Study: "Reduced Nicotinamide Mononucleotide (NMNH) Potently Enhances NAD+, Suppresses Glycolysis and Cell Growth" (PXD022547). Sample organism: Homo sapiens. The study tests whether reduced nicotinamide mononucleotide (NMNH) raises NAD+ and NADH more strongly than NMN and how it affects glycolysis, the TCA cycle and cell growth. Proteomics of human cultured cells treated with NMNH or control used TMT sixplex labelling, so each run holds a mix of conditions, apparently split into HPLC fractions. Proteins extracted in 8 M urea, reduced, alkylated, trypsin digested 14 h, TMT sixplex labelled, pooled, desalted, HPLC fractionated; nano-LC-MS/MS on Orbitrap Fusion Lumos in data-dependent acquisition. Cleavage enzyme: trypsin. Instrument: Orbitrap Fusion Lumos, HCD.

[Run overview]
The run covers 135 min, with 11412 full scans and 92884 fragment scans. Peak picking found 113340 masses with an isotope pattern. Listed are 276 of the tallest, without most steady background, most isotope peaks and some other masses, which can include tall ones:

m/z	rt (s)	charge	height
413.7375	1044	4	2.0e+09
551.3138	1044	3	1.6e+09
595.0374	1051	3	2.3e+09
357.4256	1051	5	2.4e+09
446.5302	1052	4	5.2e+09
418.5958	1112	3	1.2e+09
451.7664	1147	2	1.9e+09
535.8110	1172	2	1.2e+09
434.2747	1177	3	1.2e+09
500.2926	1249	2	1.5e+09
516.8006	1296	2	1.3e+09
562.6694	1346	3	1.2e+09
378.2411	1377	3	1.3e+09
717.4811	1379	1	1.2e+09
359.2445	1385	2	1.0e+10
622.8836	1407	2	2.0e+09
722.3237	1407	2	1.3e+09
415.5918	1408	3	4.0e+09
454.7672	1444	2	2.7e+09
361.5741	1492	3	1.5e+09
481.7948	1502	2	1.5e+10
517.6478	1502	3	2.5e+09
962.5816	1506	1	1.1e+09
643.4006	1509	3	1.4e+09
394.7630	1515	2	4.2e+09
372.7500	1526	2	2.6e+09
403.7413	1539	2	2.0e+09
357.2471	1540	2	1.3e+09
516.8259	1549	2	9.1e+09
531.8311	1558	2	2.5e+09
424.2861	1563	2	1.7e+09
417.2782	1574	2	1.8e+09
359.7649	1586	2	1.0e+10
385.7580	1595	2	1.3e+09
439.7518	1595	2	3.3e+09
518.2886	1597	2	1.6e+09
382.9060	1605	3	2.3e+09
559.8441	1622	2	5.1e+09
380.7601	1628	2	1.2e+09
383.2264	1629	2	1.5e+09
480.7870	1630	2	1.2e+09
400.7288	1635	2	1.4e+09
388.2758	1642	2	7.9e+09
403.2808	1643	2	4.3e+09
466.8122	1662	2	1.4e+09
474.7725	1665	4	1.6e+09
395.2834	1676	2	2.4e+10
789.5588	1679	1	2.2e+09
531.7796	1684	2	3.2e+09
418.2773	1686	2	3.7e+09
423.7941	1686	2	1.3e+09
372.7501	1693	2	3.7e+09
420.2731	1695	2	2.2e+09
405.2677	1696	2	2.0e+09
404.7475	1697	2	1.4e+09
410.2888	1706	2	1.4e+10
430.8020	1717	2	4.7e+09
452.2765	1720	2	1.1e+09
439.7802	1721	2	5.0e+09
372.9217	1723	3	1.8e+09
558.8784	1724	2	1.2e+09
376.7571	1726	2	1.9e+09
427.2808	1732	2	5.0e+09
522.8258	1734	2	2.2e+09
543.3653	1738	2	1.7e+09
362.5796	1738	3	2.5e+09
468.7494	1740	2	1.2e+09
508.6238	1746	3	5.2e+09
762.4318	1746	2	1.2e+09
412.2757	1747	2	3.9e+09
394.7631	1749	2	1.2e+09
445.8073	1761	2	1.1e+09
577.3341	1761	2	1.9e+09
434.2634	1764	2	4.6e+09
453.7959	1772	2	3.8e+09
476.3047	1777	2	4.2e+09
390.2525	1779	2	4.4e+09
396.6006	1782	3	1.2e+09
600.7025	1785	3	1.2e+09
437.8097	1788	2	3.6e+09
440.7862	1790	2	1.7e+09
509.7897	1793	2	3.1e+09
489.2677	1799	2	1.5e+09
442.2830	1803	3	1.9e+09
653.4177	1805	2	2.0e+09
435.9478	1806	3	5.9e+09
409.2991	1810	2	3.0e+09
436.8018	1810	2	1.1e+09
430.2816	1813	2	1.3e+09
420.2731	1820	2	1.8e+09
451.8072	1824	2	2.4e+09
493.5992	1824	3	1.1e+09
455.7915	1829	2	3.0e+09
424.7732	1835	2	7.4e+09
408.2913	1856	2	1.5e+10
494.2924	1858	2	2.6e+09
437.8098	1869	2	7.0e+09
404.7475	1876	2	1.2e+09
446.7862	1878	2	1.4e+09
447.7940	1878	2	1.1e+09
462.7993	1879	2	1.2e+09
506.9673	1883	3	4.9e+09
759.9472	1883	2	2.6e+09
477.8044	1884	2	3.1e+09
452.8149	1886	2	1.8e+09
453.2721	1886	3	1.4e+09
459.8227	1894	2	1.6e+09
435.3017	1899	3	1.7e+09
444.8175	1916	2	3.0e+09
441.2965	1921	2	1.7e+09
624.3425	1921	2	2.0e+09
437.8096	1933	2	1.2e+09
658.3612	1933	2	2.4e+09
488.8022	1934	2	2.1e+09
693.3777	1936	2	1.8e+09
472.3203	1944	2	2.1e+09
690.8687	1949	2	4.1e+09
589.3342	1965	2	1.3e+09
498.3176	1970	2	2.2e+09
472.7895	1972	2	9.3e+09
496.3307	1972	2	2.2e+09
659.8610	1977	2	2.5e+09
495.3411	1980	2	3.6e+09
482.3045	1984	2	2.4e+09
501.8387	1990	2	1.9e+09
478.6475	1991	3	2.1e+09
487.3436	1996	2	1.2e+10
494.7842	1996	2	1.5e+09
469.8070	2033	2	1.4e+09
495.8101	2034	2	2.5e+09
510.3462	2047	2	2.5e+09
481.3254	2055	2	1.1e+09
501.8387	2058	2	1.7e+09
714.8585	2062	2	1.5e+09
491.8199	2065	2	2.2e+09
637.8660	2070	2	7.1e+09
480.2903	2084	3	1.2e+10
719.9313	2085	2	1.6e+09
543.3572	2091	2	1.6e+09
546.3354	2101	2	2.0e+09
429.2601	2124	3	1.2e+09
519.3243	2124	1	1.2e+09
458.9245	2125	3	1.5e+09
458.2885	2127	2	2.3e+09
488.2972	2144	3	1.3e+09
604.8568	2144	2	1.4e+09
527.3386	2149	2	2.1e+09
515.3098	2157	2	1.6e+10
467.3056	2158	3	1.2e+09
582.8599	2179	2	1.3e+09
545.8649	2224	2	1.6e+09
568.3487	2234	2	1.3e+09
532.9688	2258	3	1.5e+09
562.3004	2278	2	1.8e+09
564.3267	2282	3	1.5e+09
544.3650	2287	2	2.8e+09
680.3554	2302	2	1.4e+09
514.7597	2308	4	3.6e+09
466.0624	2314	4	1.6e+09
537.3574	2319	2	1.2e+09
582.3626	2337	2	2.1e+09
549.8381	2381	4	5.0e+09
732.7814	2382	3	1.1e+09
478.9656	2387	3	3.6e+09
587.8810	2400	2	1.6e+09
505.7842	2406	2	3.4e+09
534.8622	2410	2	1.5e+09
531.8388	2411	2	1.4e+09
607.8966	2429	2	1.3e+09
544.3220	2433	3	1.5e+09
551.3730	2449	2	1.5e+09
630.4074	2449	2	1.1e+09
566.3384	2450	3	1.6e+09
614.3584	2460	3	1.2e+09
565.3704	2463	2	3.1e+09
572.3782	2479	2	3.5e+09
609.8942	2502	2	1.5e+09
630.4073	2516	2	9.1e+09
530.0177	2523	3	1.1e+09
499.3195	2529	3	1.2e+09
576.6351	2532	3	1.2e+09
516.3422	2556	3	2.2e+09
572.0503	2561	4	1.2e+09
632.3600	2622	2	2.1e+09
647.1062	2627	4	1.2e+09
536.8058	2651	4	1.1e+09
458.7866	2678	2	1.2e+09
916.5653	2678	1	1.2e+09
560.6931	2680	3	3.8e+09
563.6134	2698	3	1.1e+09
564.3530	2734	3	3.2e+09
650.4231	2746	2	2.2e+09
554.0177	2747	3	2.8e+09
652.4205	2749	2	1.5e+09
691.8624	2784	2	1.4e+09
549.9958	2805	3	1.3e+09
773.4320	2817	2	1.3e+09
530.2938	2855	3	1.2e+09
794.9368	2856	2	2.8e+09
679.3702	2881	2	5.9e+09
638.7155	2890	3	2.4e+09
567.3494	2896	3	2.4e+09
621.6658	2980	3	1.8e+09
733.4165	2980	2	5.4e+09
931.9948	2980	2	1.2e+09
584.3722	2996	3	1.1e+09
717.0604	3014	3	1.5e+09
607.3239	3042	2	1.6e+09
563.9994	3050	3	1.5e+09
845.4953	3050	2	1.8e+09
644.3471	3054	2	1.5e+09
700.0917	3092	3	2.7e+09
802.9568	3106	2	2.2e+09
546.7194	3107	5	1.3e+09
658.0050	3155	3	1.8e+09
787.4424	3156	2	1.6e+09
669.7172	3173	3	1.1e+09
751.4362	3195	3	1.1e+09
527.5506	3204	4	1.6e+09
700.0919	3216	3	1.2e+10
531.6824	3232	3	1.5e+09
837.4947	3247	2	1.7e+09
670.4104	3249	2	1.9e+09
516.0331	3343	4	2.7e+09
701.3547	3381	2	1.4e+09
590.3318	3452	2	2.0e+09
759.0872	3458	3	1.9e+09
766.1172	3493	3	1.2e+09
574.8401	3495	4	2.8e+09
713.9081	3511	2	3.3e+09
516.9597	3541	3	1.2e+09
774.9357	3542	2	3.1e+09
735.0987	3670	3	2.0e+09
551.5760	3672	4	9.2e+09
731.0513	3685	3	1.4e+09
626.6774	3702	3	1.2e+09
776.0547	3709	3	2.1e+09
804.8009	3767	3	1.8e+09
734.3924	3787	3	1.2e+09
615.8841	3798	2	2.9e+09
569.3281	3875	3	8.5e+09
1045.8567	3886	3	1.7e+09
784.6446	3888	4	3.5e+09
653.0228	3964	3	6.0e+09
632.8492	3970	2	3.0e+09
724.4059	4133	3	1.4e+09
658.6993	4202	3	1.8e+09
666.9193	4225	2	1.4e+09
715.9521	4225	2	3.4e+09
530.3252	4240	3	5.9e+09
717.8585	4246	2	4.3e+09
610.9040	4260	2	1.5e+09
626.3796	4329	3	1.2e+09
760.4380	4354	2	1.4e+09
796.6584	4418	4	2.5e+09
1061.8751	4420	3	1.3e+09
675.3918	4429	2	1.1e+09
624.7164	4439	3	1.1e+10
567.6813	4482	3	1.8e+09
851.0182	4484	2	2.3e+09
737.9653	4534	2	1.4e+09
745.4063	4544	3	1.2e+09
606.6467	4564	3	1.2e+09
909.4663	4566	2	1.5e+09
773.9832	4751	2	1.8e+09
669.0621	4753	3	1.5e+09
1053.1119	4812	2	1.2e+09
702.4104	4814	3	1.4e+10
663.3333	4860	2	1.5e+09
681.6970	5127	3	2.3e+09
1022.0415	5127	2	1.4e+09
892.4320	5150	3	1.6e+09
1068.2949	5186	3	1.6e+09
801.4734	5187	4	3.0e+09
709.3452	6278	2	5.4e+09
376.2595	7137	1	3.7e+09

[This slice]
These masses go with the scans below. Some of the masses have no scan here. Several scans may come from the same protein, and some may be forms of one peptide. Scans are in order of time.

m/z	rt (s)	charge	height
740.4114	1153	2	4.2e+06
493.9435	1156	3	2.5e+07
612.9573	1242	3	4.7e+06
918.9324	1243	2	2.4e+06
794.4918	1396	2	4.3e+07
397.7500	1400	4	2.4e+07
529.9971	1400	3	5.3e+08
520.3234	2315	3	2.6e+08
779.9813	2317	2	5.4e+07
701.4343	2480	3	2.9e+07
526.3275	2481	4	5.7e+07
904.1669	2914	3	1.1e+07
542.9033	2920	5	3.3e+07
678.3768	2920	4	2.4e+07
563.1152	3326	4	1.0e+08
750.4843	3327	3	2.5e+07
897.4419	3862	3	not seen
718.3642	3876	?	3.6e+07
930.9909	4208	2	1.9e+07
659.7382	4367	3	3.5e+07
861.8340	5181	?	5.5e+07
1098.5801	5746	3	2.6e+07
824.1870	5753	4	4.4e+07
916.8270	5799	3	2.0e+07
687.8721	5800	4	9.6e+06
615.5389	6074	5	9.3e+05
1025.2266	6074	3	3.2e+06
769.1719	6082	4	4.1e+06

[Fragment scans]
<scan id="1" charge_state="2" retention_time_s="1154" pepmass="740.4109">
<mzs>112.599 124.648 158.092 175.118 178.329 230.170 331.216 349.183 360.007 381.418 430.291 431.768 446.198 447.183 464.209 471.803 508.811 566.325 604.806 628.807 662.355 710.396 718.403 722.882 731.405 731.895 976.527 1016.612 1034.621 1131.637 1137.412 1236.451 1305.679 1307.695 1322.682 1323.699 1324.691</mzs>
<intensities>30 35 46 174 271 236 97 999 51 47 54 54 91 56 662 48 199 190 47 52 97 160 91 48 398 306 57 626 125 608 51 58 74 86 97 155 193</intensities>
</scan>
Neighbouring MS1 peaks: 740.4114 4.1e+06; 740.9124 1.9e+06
Proposed peptide: [TMT6plex]-TVK[TMT6plex]NDN[Deamidated]SSR
Assignment confidence: almost certain, 98%
Source protein: Myosin-9 (MYH9, P35579) (or a close relative)
Fragment ions:
ion	m/z
y1-17	158.09
y1	175.12
cleaved tag	230.17
b1	331.22
y3	349.18
b2	430.29
y4-18	446.20
y4-17	447.18
y4	464.21
b5(2+)	508.81
b6(2+)	566.33
p-18(2+)	731.41
p-17(2+)	731.90
b5	1016.61
b6	1131.64

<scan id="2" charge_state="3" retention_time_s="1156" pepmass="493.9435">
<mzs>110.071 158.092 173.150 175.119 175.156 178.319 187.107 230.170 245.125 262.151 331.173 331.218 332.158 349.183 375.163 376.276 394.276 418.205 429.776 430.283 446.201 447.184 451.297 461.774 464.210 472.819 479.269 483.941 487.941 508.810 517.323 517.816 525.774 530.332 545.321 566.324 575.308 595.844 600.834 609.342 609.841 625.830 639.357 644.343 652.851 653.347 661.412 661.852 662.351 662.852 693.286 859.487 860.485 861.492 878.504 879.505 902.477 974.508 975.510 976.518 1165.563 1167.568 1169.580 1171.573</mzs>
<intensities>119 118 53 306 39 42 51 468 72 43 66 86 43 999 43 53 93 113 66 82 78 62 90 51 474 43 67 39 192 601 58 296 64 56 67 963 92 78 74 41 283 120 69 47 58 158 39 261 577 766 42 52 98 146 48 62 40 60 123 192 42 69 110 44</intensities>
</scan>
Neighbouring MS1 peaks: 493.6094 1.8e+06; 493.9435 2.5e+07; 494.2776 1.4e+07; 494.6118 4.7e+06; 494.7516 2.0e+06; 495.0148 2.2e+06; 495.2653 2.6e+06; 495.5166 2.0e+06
The same neutral mass as scan 1, in a different charge state and at about the same time. Recurring here: scan 1's b1, b2, b5(2+), b6(2+), y1, y3 and y4.
Proposed peptide: [TMT6plex]-TVK[TMT6plex]NDN[Deamidated]SSR
Assignment confidence: almost certain, 99%
Source protein: Myosin-9 (MYH9, P35579) (or a close relative)
Fragment ions:
ion	m/z
y1-17	158.09
y1	175.12
cleaved tag	230.17
y2-17	245.13
y2	262.15
y3-18	331.17
b1	331.22
y3-17	332.16
y3	349.18
b3(2+)	394.28
b2	430.28
y4-18	446.20
y4-17	447.18
b4(2+)	451.30
y4	464.21
p-18(3+)	487.94
b5(2+)	508.81
y7(2+)	525.77
b6(2+)	566.32
y8(2+)	575.31
b7-18(2+)	600.83
b7(2+)	609.84
y6	693.29

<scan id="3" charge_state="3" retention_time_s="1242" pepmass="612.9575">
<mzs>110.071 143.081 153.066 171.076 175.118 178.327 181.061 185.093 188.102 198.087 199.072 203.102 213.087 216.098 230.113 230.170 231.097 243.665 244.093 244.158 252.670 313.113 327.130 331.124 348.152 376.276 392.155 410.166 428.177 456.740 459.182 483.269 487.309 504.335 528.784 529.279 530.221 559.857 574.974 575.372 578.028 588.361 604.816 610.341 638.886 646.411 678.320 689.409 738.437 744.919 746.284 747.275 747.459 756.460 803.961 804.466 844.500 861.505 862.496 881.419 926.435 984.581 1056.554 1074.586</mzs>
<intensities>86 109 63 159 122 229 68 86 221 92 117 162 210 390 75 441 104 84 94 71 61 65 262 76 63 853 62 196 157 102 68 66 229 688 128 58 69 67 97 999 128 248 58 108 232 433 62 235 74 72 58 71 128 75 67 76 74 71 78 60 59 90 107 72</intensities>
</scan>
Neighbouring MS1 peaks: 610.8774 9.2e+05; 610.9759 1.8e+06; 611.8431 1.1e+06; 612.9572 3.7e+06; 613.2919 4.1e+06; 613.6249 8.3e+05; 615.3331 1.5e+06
Proposed peptide: NTDQASM[Oxidation]PDNTAAQK[TMT6plex]
Assignment confidence: almost certain, 98%
Source protein: Myosin-9 (MYH9, P35579) (or a close relative)
Fragment ions:
ion	m/z
internal-AA	143.08
internal-PD-28	185.09
a2	188.10
b2-18	198.09
b2-17	199.07
internal-PD	213.09
b2	216.10
cleaved tag	230.17
internal-DQ	244.09
y2-17(2+)	244.16
y2(2+)	252.67
b3-18	313.11
internal-PDN	327.13
b3	331.12
y1	376.28
internal-PDNT	428.18
b4	459.18
y2-17	487.31
y2	504.34
y8-17(2+)	528.78
b5	530.22
y3	575.37
y4	646.41
b7-18	746.28
y5	747.46
y6	861.51
y8-17	1056.55

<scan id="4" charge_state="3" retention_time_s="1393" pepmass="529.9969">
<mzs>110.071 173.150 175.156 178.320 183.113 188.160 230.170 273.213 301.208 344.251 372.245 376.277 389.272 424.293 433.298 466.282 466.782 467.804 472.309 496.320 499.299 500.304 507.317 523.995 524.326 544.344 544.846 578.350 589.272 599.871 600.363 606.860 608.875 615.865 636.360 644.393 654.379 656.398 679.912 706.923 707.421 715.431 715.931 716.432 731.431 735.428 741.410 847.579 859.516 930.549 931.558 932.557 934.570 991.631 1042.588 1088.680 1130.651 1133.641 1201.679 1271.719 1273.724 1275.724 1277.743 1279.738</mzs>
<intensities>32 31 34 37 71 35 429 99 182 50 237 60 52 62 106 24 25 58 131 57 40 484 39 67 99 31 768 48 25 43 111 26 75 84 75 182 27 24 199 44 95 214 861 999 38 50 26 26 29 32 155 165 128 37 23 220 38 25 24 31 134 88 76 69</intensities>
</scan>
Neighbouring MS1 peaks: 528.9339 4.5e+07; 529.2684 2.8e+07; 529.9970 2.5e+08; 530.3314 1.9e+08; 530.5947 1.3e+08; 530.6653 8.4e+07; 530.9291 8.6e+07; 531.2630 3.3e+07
Proposed peptide: [TMT6plex]-AAQPGSGK[TMT6plex]GK[TMT6plex]
Assignment confidence: almost certain, 99%
Source protein: Lupus La protein (SSB, P05455)
Fragment ions:
ion	m/z
cleaved tag	230.17
a1	273.21
b1	301.21
a2	344.25
b2	372.25
y1	376.28
y4(2+)	424.29
y2	433.30
y5(2+)	467.80
a3	472.31
y6(2+)	496.32
b3	500.30
p-18(3+)	524.00
p-17(3+)	524.33
y7(2+)	544.85
b8(2+)	578.35
y8-18(2+)	599.87
y8-17(2+)	600.36
b9(2+)	606.86
y8(2+)	608.88
y9(2+)	644.39
b5	654.38
internal-PGSGK[TMT6plex]	656.40
b6	741.41
y4	847.58
y6	991.63
y7	1088.68

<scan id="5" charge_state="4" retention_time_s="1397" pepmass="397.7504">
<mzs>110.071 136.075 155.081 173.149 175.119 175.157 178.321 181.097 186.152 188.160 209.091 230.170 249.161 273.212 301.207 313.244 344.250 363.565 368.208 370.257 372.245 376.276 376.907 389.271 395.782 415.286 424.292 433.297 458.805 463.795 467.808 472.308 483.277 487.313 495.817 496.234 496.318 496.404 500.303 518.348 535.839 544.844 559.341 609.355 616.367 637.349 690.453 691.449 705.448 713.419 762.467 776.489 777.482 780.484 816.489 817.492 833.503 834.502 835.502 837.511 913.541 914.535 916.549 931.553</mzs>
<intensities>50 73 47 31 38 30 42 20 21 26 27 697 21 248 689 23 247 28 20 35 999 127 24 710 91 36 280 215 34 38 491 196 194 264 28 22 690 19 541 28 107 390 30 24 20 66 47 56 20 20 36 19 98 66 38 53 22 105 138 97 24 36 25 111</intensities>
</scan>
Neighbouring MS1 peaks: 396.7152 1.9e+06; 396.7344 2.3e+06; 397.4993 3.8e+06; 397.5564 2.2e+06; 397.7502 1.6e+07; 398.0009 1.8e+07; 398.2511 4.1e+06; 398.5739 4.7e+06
Same neutral mass as scan 4, in a different charge state and at about the same time. Shared peaks include scan 4's b2, b3, y1, y2, y4(2+), y5(2+), y6(2+) and y7(2+).
Proposed peptide: [TMT6plex]-AAQPGSGK[TMT6plex]GK[TMT6plex]
Assignment confidence: almost certain, 99%
Source protein: Lupus La protein (SSB, P05455)
Fragment ions:
ion	m/z
internal-PG	155.08
cleaved tag	230.17
a1	273.21
b1	301.21
a2	344.25
y7(3+)	363.57
b2	372.25
y1	376.28
y3(2+)	395.78
y2-18	415.29
y4(2+)	424.29
y2	433.30
y5-18(2+)	458.81
y5(2+)	467.81
a3	472.31
b3-17	483.28
y6-18(2+)	487.31
y6(2+)	496.32
b3	500.30
y7-18(2+)	535.84
y7(2+)	544.84
internal-GSGK[TMT6plex]	559.34
b5-17	637.35

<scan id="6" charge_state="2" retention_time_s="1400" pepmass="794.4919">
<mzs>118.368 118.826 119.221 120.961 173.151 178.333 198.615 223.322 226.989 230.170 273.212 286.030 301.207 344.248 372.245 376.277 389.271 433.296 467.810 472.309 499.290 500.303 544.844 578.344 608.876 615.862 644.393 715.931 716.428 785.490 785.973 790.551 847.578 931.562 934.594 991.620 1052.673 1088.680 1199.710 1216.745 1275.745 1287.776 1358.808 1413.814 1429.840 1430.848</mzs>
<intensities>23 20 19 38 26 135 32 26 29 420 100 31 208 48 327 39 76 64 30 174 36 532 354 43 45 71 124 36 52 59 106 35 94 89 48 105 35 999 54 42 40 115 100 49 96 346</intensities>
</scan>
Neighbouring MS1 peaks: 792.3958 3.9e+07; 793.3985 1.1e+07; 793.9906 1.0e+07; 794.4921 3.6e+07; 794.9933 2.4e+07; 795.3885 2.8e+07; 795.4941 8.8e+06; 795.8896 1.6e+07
Same neutral mass as scan 4, in a different charge state and at about the same time. The peaks in common include that scan's y2, y4, y5(2+), y6, y7, y7(2+), y8(2+) and y9(2+).
Proposed peptide: [TMT6plex]-AAQPGSGK[TMT6plex]GK[TMT6plex]
Assignment confidence: almost certain, 99%
Source protein: Lupus La protein (SSB, P05455)
Fragment ions:
ion	m/z
cleaved tag	230.17
a1	273.21
b1	301.21
a2	344.25
b2	372.25
y1	376.28
y2	433.30
y5(2+)	467.81
a3	472.31
b3	500.30
y7(2+)	544.84
b8(2+)	578.34
y8(2+)	608.88
y9(2+)	644.39
p-18(2+)	785.49
p-17(2+)	785.97
y3	790.55
y4	847.58
y5	934.59
y6	991.62
y7	1088.68
y8-17	1199.71
y8	1216.75
y9	1287.78

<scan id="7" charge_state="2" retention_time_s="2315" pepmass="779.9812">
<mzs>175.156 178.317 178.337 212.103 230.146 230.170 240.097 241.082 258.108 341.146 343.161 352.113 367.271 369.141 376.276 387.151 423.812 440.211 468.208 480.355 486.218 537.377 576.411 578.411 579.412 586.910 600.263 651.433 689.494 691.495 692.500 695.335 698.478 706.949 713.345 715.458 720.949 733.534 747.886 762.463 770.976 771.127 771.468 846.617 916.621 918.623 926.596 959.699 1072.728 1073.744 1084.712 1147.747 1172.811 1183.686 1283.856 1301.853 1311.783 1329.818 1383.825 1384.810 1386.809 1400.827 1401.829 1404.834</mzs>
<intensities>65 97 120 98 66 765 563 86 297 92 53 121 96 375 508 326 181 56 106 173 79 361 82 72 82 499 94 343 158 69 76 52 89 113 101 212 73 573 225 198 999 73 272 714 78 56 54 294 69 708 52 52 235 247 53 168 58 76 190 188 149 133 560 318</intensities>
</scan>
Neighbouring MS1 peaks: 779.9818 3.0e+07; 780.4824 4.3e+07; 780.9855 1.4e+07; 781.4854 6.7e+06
Proposed peptide: EQEVNILK[TMT6plex]K[TMT6plex]
Assignment confidence: almost certain, 99%
Source protein: Myosin-9 (MYH9, P35579)
Fragment ions:
ion	m/z
cleaved tag	230.17
b2-18	240.10
b2-17	241.08
b2	258.11
internal-EVN	343.16
b3-18	369.14
y1	376.28
b3	387.15
b4-18	468.21
y4(2+)	480.36
b4	486.22
y5(2+)	537.38
y6(2+)	586.91
b5	600.26
y7(2+)	651.43
b6-18	695.34
internal-NILK[TMT6plex]	698.48
y8-17(2+)	706.95
b6	713.35
y8(2+)	715.46
y2	733.53
p-18(2+)	770.98
p-17(2+)	771.47
y3	846.62
y4	959.70
y5	1073.74
y6	1172.81
b8	1183.69
y7-18	1283.86
y7	1301.85

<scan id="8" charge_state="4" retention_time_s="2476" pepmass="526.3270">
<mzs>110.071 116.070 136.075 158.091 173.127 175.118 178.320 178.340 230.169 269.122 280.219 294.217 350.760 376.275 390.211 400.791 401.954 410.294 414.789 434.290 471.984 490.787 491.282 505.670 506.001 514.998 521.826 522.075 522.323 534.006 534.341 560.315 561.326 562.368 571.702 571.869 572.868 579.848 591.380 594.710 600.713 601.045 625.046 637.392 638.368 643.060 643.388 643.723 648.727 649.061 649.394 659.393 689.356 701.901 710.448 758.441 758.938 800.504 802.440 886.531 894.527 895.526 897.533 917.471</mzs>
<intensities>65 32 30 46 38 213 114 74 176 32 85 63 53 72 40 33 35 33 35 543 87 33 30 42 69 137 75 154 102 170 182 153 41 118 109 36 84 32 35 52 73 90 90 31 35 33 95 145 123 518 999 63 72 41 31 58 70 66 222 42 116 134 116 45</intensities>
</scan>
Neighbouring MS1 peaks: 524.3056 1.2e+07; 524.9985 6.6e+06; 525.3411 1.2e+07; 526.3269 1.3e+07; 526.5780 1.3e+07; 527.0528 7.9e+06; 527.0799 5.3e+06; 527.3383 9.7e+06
Proposed peptide: [TMT6plex]-K[TMT6plex]LQK[TMT6plex]DLEGLSQR
Assignment confidence: almost certain, 99%
Source protein: Myosin-9 (MYH9, P35579)
Fragment ions:
ion	m/z
y1-17	158.09
y1	175.12
cleaved tag	230.17
b1(2+)	294.22
b2(2+)	350.76
y3	390.21
b3(2+)	414.79
b5(3+)	434.29
b6(3+)	471.98
b7(3+)	515.00
p-18(4+)	521.83
p-17(4+)	522.08
p-17(4+) iso1	522.32
b8(3+)	534.01
b8(3+) iso1	534.34
y5	560.32
b9(3+)	571.70
b10(3+)	600.71
b10(3+) iso1	601.05
b11(3+)	643.39
b11(3+) iso1	643.72
y6	689.36
y10(2+)	701.90
y11(2+)	758.44
y11(2+) iso1	758.94
b8(2+)	800.50
y7	802.44
y8	917.47

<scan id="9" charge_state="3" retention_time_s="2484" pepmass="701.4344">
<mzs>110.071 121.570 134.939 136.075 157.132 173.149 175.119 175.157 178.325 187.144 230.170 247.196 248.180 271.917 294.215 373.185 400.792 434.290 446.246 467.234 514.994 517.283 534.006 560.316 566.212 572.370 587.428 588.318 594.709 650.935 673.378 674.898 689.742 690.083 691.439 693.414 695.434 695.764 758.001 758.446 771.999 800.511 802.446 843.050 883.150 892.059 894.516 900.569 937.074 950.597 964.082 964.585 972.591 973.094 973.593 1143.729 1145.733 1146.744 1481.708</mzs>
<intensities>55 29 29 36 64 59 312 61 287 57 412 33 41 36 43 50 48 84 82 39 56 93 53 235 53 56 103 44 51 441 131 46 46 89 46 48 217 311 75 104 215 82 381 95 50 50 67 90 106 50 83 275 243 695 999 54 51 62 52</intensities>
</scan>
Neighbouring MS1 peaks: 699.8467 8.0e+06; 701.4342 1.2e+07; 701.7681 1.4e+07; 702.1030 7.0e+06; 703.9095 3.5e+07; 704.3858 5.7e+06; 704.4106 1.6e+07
Same neutral mass as scan 8, in a different charge state and at about the same time. The peaks in common include that scan's b1(2+), b8(2+), y1, y5, y7 and y11(2+).
Proposed peptide: [TMT6plex]-K[TMT6plex]LQK[TMT6plex]DLEGLSQR
Assignment confidence: almost certain, 99%
Source protein: Myosin-9 (MYH9, P35579)
Fragment ions:
ion	m/z
y1	175.12
cleaved tag	230.17
b1(2+)	294.22
y3-17	373.19
y5	560.32
b1	587.43
b5(2+)	650.94
p-18(3+)	695.43
p-17(3+)	695.76
y11(2+)	758.45
b7(2+)	772.00
b8(2+)	800.51
y7	802.45
b10-17(2+)	892.06
b10(2+)	900.57
b11(2+)	964.59

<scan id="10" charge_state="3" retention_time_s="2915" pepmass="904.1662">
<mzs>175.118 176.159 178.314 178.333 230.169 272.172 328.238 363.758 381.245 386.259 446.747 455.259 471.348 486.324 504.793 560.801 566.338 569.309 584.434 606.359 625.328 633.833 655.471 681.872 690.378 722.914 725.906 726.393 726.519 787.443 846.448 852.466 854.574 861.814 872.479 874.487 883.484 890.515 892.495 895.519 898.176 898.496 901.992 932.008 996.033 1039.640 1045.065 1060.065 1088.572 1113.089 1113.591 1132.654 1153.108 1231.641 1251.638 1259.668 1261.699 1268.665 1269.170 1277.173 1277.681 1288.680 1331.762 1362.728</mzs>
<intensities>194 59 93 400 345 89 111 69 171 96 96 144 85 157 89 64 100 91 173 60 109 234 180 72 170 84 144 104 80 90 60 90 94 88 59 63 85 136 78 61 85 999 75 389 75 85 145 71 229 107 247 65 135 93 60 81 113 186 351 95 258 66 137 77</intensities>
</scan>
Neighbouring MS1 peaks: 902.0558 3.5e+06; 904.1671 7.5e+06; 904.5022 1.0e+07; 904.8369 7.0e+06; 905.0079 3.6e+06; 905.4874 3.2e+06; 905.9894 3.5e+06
Proposed peptide: QK[TMT6plex]HSQAVEELAEQLEQTK[TMT6plex]R
Assignment confidence: almost certain, 99%
Source protein: Myosin-9 (MYH9, P35579)
Fragment ions:
ion	m/z
y1	175.12
cleaved tag	230.17
y4(2+)	381.25
b6-17(2+)	446.75
b6(2+)	455.26
b2	486.32
b7(2+)	504.79
b8-17(2+)	560.80
y7(2+)	566.34
b8(2+)	569.31
b3-17	606.36
b9-17(2+)	625.33
b9(2+)	633.83
b10-17(2+)	681.87
b10(2+)	690.38
y10(2+)	722.91
b11(2+)	725.91
y11(2+)	787.44
y5	890.52
b6-17	892.50
p-18(3+)	898.18
p-17(3+)	898.50
b14-18(2+)	901.99
y17(2+)	1113.09
y17(2+) iso1	1113.59
b18-18(2+)	1259.67
y9	1331.76
b10-17	1362.73

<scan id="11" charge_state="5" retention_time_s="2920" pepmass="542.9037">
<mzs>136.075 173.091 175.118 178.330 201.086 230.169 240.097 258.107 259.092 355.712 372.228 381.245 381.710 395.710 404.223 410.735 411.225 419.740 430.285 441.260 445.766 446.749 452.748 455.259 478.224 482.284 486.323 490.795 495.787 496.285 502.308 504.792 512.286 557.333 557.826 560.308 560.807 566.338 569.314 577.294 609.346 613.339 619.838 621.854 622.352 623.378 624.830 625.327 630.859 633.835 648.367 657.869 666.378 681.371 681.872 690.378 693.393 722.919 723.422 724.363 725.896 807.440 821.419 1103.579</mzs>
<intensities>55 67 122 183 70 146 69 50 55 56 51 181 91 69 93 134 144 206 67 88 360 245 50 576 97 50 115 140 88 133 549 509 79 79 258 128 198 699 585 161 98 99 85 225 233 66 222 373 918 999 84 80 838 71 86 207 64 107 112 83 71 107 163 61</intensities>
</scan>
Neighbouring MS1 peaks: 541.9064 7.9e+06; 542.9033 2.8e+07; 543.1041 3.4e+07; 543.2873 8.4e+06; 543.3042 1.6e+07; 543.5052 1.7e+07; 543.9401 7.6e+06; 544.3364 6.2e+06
Same neutral mass as scan 10, in a different charge state and at about the same time. The peaks in common include that scan's b8(2+), b9(2+), b10(2+), b11(2+), y1, y4(2+), y7(2+) and y10(2+).
Proposed peptide: QK[TMT6plex]HSQAVEELAEQLEQTK[TMT6plex]R
Assignment confidence: almost certain, 99%
Source protein: Myosin-9 (MYH9, P35579)
Fragment ions:
ion	m/z
internal-AE-28	173.09
y1	175.12
internal-AE	201.09
cleaved tag	230.17
internal-EQ-18	240.10
internal-EQ	258.11
internal-EE	259.09
b4(2+)	355.71
y4(2+)	381.25
b5-18(2+)	410.74
b5-17(2+)	411.23
b5(2+)	419.74
y5(2+)	445.77
b6-17(2+)	446.75
b6(2+)	455.26
y10(3+)	482.28
b2	486.32
b7-18(2+)	495.79
b7-17(2+)	496.29
y6(2+)	502.31
b7(2+)	504.79
y7-18(2+)	557.33
y7-17(2+)	557.83
b8-18(2+)	560.31
b8-17(2+)	560.81
y7(2+)	566.34
b8(2+)	569.31
y8-18(2+)	621.85
y8-18(2+) iso1	622.35
b3	623.38
b9-18(2+)	624.83
b9-17(2+)	625.33
y8(2+)	630.86
b9(2+)	633.84
y9-17(2+)	657.87
y9(2+)	666.38
b10-18(2+)	681.37
b10-18(2+) iso1	681.87
b10(2+)	690.38
b4-17	693.39
y10(2+)	722.92
y10(2+) iso1	723.42
b11(2+)	725.90

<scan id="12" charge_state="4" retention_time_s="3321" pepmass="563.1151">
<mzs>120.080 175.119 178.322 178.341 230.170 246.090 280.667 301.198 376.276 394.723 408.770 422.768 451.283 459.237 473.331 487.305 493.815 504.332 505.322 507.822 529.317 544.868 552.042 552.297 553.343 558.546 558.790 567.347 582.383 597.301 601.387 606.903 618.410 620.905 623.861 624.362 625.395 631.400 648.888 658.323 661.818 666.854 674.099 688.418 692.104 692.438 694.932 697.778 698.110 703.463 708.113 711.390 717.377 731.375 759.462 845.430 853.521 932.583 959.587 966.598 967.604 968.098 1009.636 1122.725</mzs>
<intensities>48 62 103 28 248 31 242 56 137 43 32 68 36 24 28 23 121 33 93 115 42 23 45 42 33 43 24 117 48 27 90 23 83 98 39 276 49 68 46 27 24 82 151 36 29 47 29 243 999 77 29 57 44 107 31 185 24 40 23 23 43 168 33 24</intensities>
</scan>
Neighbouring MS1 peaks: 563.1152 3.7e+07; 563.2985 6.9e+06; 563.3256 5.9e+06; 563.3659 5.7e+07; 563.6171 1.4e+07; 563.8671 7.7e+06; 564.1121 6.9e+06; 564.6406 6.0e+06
Proposed peptide: [TMT6plex]-GAK[TMT6plex]EGIILFK[TMT6plex]EK[TMT6plex]
Assignment confidence: almost certain, 99%
Source protein: Lupus La protein (SSB, P05455)
Fragment ions:
ion	m/z
F immonium	120.08
cleaved tag	230.17
y1	376.28
b4(2+)	422.77
b5(2+)	451.28
y2-18	487.31
y2	505.32
b6(2+)	507.82
b10(3+)	582.38
y6(2+)	618.41
b8(2+)	620.91
b11(3+)	625.40
y8(2+)	703.46
y9-17(2+)	759.46
y4	1009.64
y5	1122.73

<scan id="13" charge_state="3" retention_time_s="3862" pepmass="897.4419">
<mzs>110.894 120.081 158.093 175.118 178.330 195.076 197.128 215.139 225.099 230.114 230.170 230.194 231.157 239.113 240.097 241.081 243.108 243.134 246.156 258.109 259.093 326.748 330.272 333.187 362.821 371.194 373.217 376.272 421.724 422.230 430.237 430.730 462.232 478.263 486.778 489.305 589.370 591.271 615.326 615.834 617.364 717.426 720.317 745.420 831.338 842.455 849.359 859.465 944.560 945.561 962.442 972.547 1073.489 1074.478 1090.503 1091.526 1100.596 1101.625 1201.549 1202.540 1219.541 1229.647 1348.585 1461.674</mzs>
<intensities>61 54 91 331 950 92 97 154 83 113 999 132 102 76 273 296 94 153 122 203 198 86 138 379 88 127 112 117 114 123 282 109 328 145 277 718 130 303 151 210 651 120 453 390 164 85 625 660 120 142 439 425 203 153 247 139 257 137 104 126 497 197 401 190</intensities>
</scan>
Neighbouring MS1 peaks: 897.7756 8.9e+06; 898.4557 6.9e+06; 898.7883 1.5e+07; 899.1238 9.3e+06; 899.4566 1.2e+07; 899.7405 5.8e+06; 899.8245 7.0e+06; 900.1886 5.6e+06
Proposed peptide: K[TMT6plex]MQQNIQELEEQLEEEESAR
Assignment confidence: almost certain, 99%
Source protein: Myosin-9 (MYH9, P35579)
Fragment ions:
ion	m/z
y1-17	158.09
y1	175.12
internal-EL-28	215.14
internal-QE-28	230.11
cleaved tag	230.17
internal-QE-18	240.10
internal-EE-18	241.08
internal-QN	243.11
internal-EL	243.13
y2	246.16
internal-QE	258.11
internal-EE	259.09
a1	330.27
y3	333.19
internal-IQE	371.19
b4(2+)	373.22
b5-17(2+)	421.72
b5-17(2+) iso1	422.23
b5(2+)	430.24
y4	462.23
b6-17(2+)	478.26
b6(2+)	486.78
b2	489.31
a3	589.37
y5	591.27
b8(2+)	615.33
b8(2+) iso1	615.83
b3	617.36
a4	717.43
y6	720.32
b4	745.42
y7-18	831.34
y7	849.36
b5	859.47
a6	944.56
a6 iso1	945.56
y8	962.44
b6	972.55
y9-17	1073.49
y9	1090.50
b7	1100.60
y10	1219.54
b8	1229.65
y11	1348.59
y12	1461.67

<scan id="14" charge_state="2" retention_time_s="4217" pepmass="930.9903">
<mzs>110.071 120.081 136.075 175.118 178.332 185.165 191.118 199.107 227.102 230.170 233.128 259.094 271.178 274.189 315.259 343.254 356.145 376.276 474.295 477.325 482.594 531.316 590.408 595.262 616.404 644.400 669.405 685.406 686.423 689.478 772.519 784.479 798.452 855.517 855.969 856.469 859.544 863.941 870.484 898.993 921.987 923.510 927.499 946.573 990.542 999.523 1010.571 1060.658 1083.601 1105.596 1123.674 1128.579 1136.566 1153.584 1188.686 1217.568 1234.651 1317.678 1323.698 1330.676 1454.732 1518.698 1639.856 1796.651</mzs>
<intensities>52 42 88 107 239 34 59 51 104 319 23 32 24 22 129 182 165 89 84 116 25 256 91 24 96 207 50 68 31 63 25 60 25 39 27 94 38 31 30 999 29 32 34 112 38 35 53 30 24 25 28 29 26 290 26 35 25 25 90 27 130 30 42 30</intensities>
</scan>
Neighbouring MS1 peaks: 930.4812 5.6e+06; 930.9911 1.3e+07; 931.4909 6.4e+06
Proposed peptide: [TMT6plex]-IMGIPEEEQM[Oxidation]GLLR
Assignment confidence: almost certain, 99%
Source protein: Myosin-9 (MYH9, P35579)
Fragment ions:
ion	m/z
y1	175.12
cleaved tag	230.17
y2-17	271.18
a1	315.26
b1	343.25
internal-PEE	356.15
b2	474.30
b3	531.32
a4	616.40
b4	644.40
y6-64	669.41
y7-64	798.45
b6	870.48
p-64(2+)	898.99
p-18(2+)	921.99
b7	999.52
b8	1128.58
y10-64	1153.58
y10	1217.57
y11	1330.68
y13-64	1454.73

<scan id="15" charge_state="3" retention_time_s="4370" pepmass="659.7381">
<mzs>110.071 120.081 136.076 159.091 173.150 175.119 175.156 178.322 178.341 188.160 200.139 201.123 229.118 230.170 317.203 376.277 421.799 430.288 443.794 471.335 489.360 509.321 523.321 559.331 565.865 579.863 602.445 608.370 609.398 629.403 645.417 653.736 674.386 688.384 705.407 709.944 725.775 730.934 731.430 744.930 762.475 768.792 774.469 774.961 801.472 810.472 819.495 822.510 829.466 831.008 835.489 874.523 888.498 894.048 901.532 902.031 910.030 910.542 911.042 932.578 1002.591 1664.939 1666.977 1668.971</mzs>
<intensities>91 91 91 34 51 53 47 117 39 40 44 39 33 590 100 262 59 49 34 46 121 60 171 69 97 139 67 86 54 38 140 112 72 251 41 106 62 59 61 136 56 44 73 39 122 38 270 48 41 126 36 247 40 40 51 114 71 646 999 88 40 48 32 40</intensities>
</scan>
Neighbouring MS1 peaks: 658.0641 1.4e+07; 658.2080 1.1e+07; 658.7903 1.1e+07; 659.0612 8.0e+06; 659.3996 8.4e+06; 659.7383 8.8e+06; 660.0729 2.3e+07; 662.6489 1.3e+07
Proposed peptide: [TMT6plex]-SLEEK[TMT6plex]IGC[Carbamidomethyl]LLK[TMT6plex]
Assignment confidence: almost certain, 99%
Source protein: Lupus La protein (SSB, P05455)
Fragment ions:
ion	m/z
cleaved tag	230.17
b1	317.20
y1	376.28
b2	430.29
y2	489.36
b5(2+)	523.32
b3	559.33
b6(2+)	579.86
y3	602.45
b7(2+)	608.37
y7(2+)	645.42
p-18(3+)	653.74
y8(2+)	709.94
b9(2+)	744.93
y4	762.48
y9(2+)	774.47
b10(2+)	801.47
y5	819.50
y10(2+)	831.01
y6	932.58

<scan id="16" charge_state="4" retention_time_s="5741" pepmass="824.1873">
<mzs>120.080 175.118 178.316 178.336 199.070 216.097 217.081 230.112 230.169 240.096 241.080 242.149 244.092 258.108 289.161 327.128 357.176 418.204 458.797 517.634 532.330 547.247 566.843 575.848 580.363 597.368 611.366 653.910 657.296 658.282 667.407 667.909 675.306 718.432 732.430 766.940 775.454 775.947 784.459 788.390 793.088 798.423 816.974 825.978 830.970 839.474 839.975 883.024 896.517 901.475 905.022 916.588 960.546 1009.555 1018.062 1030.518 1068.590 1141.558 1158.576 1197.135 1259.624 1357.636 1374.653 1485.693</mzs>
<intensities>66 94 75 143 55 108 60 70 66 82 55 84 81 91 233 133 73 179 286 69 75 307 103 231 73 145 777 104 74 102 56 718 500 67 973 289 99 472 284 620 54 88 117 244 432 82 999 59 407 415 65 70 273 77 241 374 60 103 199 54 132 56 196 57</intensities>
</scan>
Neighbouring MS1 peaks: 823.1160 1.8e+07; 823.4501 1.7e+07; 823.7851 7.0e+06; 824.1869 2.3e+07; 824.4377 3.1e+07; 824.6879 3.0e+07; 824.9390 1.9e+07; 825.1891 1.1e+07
Proposed peptide: [TMT6plex]-LTK[TMT6plex]DFSALESQLQDTQELLQEENR
Assignment confidence: almost certain, 99%
Source protein: Myosin-9 (MYH9, P35579)
Fragment ions:
ion	m/z
F immonium	120.08
y1	175.12
internal-ES-18	199.07
internal-SQ	216.10
internal-ES	217.08
internal-TQ	230.11
cleaved tag	230.17
internal-QE-18	240.10
internal-QL	242.15
internal-QD	244.09
internal-QE	258.11
y2	289.16
internal-LQD	357.18
y3	418.20
b4(2+)	458.80
b5(2+)	532.33
y4	547.25
b6-18(2+)	566.84
b6(2+)	575.85
b7(2+)	611.37
y5-18	657.30
y5-17	658.28
b8(2+)	667.91
y5	675.31
b9(2+)	732.43
b10-18(2+)	766.94
b10(2+)	775.95
y6	788.39
b11-18(2+)	830.97
b11(2+)	839.98
b12(2+)	896.52
y7	901.48
b4	916.59
b13(2+)	960.55
b14-17(2+)	1009.56
b14(2+)	1018.06
y8	1030.52
b15(2+)	1068.59
y9-17	1141.56
y9	1158.58
b17(2+)	1197.14
y10	1259.62
y11-17	1357.64
y11	1374.65
y12-17	1485.69

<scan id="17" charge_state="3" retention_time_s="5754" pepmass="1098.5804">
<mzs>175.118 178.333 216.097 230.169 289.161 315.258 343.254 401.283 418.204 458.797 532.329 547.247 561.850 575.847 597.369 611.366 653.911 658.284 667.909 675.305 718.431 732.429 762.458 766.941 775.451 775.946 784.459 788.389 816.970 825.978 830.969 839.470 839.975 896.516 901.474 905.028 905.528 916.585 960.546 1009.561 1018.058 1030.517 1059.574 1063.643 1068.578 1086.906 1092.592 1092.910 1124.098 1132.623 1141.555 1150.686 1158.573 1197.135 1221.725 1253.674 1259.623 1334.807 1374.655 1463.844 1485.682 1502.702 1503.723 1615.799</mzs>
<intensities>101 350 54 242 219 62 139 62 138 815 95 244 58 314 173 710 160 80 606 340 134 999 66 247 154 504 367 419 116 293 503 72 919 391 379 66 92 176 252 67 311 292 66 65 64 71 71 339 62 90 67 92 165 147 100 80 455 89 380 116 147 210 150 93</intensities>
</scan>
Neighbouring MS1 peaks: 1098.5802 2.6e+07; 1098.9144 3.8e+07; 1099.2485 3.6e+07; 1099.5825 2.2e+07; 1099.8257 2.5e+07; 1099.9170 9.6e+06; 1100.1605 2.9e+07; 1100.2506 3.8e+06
Same neutral mass as scan 16, at another charge and at about the same time. Shared peaks include that scan's y4, y5, y6, y7, y8, y9, y10 and y11.
Proposed peptide: [TMT6plex]-LTK[TMT6plex]DFSALESQLQDTQELLQEENR
Assignment confidence: almost certain, 99%
Source protein: Myosin-9 (MYH9, P35579)
Fragment ions:
ion	m/z
y1	175.12
internal-SQ	216.10
cleaved tag	230.17
y2	289.16
a1	315.26
b1	343.25
b3(2+)	401.28
y3	418.20
b4(2+)	458.80
b5(2+)	532.33
y4	547.25
b6(2+)	575.85
b7(2+)	611.37
y5-17	658.28
b8(2+)	667.91
y5	675.31
b9(2+)	732.43
b10-18(2+)	766.94
b10(2+)	775.95
y6	788.39
b11-18(2+)	830.97
b11(2+)	839.98
b12(2+)	896.52
y7	901.47
b4	916.59
b13(2+)	960.55
b14(2+)	1018.06
y8	1030.52
b15-18(2+)	1059.57
b15(2+)	1068.58
p-17(3+)	1092.91
b16-17(2+)	1124.10
y9-17	1141.56
b6	1150.69
y9	1158.57
b17(2+)	1197.14
b7	1221.73
b18(2+)	1253.67
y10	1259.62
b8	1334.81
y11	1374.66
b9	1463.84
y12-17	1485.68
y12	1502.70
y13	1615.80

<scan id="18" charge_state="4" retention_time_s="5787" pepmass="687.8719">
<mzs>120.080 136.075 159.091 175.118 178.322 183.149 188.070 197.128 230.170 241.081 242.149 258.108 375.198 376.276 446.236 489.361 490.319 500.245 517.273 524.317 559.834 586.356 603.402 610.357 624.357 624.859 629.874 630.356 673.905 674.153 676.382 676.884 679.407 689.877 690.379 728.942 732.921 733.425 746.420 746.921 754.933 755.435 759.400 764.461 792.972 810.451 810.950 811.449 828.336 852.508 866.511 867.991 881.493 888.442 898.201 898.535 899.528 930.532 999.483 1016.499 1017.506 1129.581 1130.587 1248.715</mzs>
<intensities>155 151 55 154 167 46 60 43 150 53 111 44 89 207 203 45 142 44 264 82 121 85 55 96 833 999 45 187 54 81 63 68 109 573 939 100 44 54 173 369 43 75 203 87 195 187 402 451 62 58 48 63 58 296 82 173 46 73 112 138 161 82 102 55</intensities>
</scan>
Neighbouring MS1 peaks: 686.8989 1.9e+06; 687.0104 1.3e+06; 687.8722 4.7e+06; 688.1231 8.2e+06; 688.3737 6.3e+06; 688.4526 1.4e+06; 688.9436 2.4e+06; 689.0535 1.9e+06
Proposed peptide: [TMT6plex]-LK[TMT6plex]SMEAEMIQLQEELAAAER
Assignment confidence: almost certain, 99%
Source protein: Myosin-9 (MYH9, P35579)
Fragment ions:
ion	m/z
y1	175.12
cleaved tag	230.17
y3	375.20
y4	446.24
y5-17	500.25
y5	517.27
b5(2+)	524.32
b6(2+)	559.83
b7(2+)	624.36
b7(2+) iso1	624.86
y6	630.36
b8(2+)	689.88
b8(2+) iso1	690.38
b9(2+)	746.42
y7	759.40
b10(2+)	810.45
y8	888.44
y9-17	999.48
y9	1016.50
y9 iso1	1017.51
y10	1129.58
y10 iso1	1130.59

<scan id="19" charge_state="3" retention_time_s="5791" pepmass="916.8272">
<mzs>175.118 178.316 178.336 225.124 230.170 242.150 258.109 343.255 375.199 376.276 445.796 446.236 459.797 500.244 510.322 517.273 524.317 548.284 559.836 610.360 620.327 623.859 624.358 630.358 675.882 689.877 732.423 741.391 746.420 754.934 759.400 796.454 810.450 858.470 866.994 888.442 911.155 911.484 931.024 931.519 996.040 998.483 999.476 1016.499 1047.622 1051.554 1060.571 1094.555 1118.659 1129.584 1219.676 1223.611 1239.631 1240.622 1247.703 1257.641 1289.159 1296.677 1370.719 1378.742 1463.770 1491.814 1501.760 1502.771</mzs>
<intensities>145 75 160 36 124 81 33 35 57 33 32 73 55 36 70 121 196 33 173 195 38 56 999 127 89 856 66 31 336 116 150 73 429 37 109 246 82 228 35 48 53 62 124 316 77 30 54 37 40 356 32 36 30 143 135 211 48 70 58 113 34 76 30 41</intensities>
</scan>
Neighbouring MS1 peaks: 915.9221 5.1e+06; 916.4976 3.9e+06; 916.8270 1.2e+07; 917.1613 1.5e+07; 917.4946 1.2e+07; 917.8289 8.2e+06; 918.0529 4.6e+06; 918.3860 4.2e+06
The same neutral mass as scan 18, in a different charge state and at about the same time. The peaks in common include that scan's y3, y4, y5, y6, y7, y8, y9 and y10.
Proposed peptide: [TMT6plex]-LK[TMT6plex]SMEAEMIQLQEELAAAER
Assignment confidence: almost certain, 99%
Source protein: Myosin-9 (MYH9, P35579)
Fragment ions:
ion	m/z
y1	175.12
cleaved tag	230.17
internal-IQ	242.15
internal-QE	258.11
b1	343.26
y3	375.20
y4	446.24
b4(2+)	459.80
y5-17	500.24
y5	517.27
b5(2+)	524.32
b6(2+)	559.84
y11-18(2+)	620.33
b7(2+)	624.36
y6	630.36
b8(2+)	689.88
y7-18	741.39
b9(2+)	746.42
y7	759.40
b10(2+)	810.45
b11-17(2+)	858.47
b11(2+)	866.99
y8	888.44
p-17(3+)	911.16
p-17(3+) iso1	911.48
b12(2+)	931.02
b12(2+) iso1	931.52
y9-18	998.48
y9-17	999.48
y9	1016.50
b5	1047.62
b14-17(2+)	1051.55
b6	1118.66
y10	1129.58
y11-18	1239.63
y11-17	1240.62
b7	1247.70
y11	1257.64
y12	1370.72
b8	1378.74
y13	1501.76
y13 iso1	1502.77

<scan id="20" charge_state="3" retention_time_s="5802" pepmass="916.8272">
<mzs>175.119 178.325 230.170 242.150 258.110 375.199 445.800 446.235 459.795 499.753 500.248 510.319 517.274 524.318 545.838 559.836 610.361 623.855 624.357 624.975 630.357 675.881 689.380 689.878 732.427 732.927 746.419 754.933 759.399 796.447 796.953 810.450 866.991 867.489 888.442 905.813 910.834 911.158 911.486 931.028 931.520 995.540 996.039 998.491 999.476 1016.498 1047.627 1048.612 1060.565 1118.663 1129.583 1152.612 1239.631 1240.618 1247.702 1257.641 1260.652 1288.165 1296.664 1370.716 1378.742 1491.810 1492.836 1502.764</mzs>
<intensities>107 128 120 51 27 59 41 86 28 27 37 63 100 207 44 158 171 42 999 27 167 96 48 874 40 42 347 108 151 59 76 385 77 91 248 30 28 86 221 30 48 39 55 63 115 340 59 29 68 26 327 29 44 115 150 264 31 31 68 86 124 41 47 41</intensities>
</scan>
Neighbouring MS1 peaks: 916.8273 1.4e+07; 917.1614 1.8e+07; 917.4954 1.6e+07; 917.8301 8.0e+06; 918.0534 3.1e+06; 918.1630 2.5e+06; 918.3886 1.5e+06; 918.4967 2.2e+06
Same precursor as scan 19 and at about the same time. Recurring here: that scan's y5, y6, y7, y8, y9, y10, y11 and y12.
Proposed peptide: [TMT6plex]-LK[TMT6plex]SMEAEMIQLQEELAAAER
Assignment confidence: almost certain, 99%
Source protein: Myosin-9 (MYH9, P35579)
Fragment ions:
ion	m/z
y1	175.12
cleaved tag	230.17
internal-IQ	242.15
internal-QE	258.11
y3	375.20
y4	446.24
b4(2+)	459.80
y9-18(2+)	499.75
y5-17	500.25
y5	517.27
b5(2+)	524.32
b6(2+)	559.84
b7(2+)	624.36
y6	630.36
b8(2+)	689.88
b9(2+)	746.42
y7	759.40
b10(2+)	810.45
b11(2+)	866.99
b11(2+) iso1	867.49
y8	888.44
p-17(3+)	911.16
p-17(3+) iso1	911.49
b12(2+)	931.03
b13(2+)	995.54
b13(2+) iso1	996.04
y9-18	998.49
y9-17	999.48
y9	1016.50
b5	1047.63
b6	1118.66
y10	1129.58
y11-18	1239.63
y11-17	1240.62
b7	1247.70
y11	1257.64
y12	1370.72
b8	1378.74

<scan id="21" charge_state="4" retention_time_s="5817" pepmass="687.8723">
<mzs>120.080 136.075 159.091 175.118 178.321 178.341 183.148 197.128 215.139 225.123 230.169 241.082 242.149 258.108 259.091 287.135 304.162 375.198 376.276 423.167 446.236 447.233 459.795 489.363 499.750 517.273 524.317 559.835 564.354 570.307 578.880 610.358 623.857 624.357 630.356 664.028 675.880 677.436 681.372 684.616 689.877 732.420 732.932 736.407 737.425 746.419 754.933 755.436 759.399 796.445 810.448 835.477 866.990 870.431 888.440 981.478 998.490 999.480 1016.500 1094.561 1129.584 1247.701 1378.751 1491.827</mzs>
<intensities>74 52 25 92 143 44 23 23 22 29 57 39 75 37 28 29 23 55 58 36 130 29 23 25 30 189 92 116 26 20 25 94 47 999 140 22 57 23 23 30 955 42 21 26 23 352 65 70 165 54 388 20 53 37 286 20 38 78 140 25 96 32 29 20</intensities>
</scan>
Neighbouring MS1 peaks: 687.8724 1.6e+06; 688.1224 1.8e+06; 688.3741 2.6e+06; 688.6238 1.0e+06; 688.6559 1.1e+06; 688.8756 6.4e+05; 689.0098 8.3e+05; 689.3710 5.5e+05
Same neutral mass as scan 19, at another charge and at about the same time. The peaks in common include scan 19's y3, y4, y5, y6, y7, y8, y9 and y10.
Proposed peptide: [TMT6plex]-LK[TMT6plex]SMEAEMIQLQEELAAAER
Assignment confidence: almost certain, 99%
Source protein: Myosin-9 (MYH9, P35579)
Fragment ions:
ion	m/z
y1	175.12
cleaved tag	230.17
internal-EE-18	241.08
internal-IQ	242.15
internal-QE	258.11
internal-EE	259.09
y2-17	287.14
y2	304.16
y3	375.20
y4	446.24
b4(2+)	459.80
y9-18(2+)	499.75
y5	517.27
b5(2+)	524.32
b6(2+)	559.84
b7(2+)	624.36
y6	630.36
b8(2+)	689.88
b9(2+)	746.42
y7	759.40
b10(2+)	810.45
b11(2+)	866.99
y8-18	870.43
y8	888.44
y9-18	998.49
y9-17	999.48
y9	1016.50
y10	1129.58
b7	1247.70
b8	1378.75
b9	1491.83

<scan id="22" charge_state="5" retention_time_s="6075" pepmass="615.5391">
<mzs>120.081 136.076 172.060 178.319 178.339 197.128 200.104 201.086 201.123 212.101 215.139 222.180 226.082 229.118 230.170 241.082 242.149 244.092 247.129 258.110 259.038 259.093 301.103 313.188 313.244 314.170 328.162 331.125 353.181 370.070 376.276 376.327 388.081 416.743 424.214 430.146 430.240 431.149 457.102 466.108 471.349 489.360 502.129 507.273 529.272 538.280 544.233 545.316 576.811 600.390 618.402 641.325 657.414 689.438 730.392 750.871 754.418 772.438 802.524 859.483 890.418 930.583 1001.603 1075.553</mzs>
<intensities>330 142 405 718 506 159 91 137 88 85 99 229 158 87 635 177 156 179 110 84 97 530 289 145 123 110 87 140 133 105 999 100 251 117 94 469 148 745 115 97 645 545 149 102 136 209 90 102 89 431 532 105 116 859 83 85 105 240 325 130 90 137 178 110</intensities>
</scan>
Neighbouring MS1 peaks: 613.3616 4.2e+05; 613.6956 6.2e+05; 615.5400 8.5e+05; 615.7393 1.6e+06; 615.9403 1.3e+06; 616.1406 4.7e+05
Proposed peptide: K[TMT6plex]LEGDSTDLSDQIAELQAQIAELK[TMT6plex]
Assignment confidence: almost certain, 98%
Source protein: Myosin-9 (MYH9, P35579)
Fragment ions:
ion	m/z
cleaved tag	230.17
internal-QIA	313.19
internal-IAE	314.17
internal-QAQ	328.16
internal-SDQ	331.13
y1	376.28
b6(2+)	430.24
b2	471.35
y2	489.36
b8-18(2+)	529.27
b8(2+)	538.28
b3	600.39
y3	618.40
b4	657.41
y4	689.44
b12-18(2+)	750.87
b5	772.44
y5	802.52
y6	930.58
b8	1075.55

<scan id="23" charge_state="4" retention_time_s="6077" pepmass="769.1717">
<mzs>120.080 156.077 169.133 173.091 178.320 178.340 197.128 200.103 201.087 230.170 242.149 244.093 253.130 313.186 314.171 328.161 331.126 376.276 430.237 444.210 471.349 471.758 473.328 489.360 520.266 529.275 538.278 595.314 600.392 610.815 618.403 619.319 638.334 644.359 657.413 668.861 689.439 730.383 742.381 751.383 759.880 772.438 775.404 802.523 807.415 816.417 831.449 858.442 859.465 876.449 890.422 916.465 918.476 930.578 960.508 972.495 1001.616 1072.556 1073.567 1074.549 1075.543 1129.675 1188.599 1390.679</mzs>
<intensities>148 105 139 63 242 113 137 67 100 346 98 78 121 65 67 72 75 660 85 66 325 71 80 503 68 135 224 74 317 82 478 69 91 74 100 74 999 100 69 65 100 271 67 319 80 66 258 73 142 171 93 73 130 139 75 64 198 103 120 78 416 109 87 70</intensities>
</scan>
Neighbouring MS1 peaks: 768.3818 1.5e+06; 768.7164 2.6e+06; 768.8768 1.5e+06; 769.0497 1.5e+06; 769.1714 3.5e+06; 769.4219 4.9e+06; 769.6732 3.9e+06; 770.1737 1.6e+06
Same neutral mass as scan 22, in a different charge state and at about the same time. Shared peaks include scan 22's b8, b8(2+), y1, y2, y3, y4, y5 and y6.
Proposed peptide: K[TMT6plex]LEGDSTDLSDQIAELQAQIAELK[TMT6plex]
Assignment confidence: almost certain, 98%
Source protein: Myosin-9 (MYH9, P35579)
Fragment ions:
ion	m/z
internal-AE-28	173.09
internal-QA	200.10
internal-AE	201.09
cleaved tag	230.17
internal-QI	242.15
internal-DQ	244.09
internal-QIA	313.19
internal-IAE	314.17
internal-QAQ	328.16
internal-SDQ	331.13
y1	376.28
b6(2+)	430.24
internal-LSDQ	444.21
b2	471.35
b7-18(2+)	471.76
y2	489.36
b8-18(2+)	529.28
b8(2+)	538.28
b3	600.39
y3	618.40
b10(2+)	638.33
b4	657.41
y4	689.44
b12(2+)	759.88
b5	772.44
y5	802.52
b13-18(2+)	807.42
b13(2+)	816.42
b6	859.47
b15(2+)	916.47
y6	930.58
b7	960.51
y7	1001.62
b18(2+)	1072.56
b8	1075.54
y8	1129.68
b11	1390.68

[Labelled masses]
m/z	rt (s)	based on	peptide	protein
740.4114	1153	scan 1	[TMT6plex]-TVK[TMT6plex]NDN[Deamidated]SSR	MYH9 (or a close relative)
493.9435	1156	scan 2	[TMT6plex]-TVK[TMT6plex]NDN[Deamidated]SSR	MYH9 (or a close relative)
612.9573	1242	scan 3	NTDQASM[Oxidation]PDNTAAQK[TMT6plex]	MYH9 (or a close relative)
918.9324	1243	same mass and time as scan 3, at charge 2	NTDQASM[Oxidation]PDNTAAQK[TMT6plex]	MYH9 (or a close relative)
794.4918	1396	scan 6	[TMT6plex]-AAQPGSGK[TMT6plex]GK[TMT6plex]	SSB
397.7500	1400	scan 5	[TMT6plex]-AAQPGSGK[TMT6plex]GK[TMT6plex]	SSB
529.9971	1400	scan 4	[TMT6plex]-AAQPGSGK[TMT6plex]GK[TMT6plex]	SSB
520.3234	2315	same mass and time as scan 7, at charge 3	EQEVNILK[TMT6plex]K[TMT6plex]	MYH9
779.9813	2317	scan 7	EQEVNILK[TMT6plex]K[TMT6plex]	MYH9
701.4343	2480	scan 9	[TMT6plex]-K[TMT6plex]LQK[TMT6plex]DLEGLSQR	MYH9
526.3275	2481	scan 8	[TMT6plex]-K[TMT6plex]LQK[TMT6plex]DLEGLSQR	MYH9
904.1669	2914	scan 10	QK[TMT6plex]HSQAVEELAEQLEQTK[TMT6plex]R	MYH9
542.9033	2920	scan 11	QK[TMT6plex]HSQAVEELAEQLEQTK[TMT6plex]R	MYH9
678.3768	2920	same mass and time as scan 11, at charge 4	QK[TMT6plex]HSQAVEELAEQLEQTK[TMT6plex]R	MYH9
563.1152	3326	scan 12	[TMT6plex]-GAK[TMT6plex]EGIILFK[TMT6plex]EK[TMT6plex]	SSB
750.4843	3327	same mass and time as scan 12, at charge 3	[TMT6plex]-GAK[TMT6plex]EGIILFK[TMT6plex]EK[TMT6plex]	SSB
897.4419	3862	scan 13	K[TMT6plex]MQQNIQELEEQLEEEESAR	MYH9
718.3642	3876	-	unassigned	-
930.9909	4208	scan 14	[TMT6plex]-IMGIPEEEQM[Oxidation]GLLR	MYH9
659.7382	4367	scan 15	[TMT6plex]-SLEEK[TMT6plex]IGC[Carbamidomethyl]LLK[TMT6plex]	SSB
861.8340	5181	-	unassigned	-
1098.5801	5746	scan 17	[TMT6plex]-LTK[TMT6plex]DFSALESQLQDTQELLQEENR	MYH9
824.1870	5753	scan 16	[TMT6plex]-LTK[TMT6plex]DFSALESQLQDTQELLQEENR	MYH9
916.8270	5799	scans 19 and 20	[TMT6plex]-LK[TMT6plex]SMEAEMIQLQEELAAAER	MYH9
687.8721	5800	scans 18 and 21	[TMT6plex]-LK[TMT6plex]SMEAEMIQLQEELAAAER	MYH9
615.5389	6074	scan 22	K[TMT6plex]LEGDSTDLSDQIAELQAQIAELK[TMT6plex]	MYH9
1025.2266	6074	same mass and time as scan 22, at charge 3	K[TMT6plex]LEGDSTDLSDQIAELQAQIAELK[TMT6plex]	MYH9
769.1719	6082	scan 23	K[TMT6plex]LEGDSTDLSDQIAELQAQIAELK[TMT6plex]	MYH9

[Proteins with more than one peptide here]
- Scans 1, 2, 3, 7, 8, 9, 10, 11, 13, 14, 16, 17, 18, 19, 20, 21, 22 and 23: 10 peptides of Myosin-9 (MYH9, P35579). These scans cover residues 226-234, 328-341, 359-373, 940-959, 1052-1075, 1166-1174, 1192-1210, 1299-1322, 1389-1400 and 1675-1694 of its 1960 residues. 2 of the peptides could also come from a close relative.
- Scans 4, 5, 6, 12 and 15: 3 peptides of Lupus La protein (SSB, P05455). These scans cover residues 225-235, 267-278 and 345-354 of its 408 residues.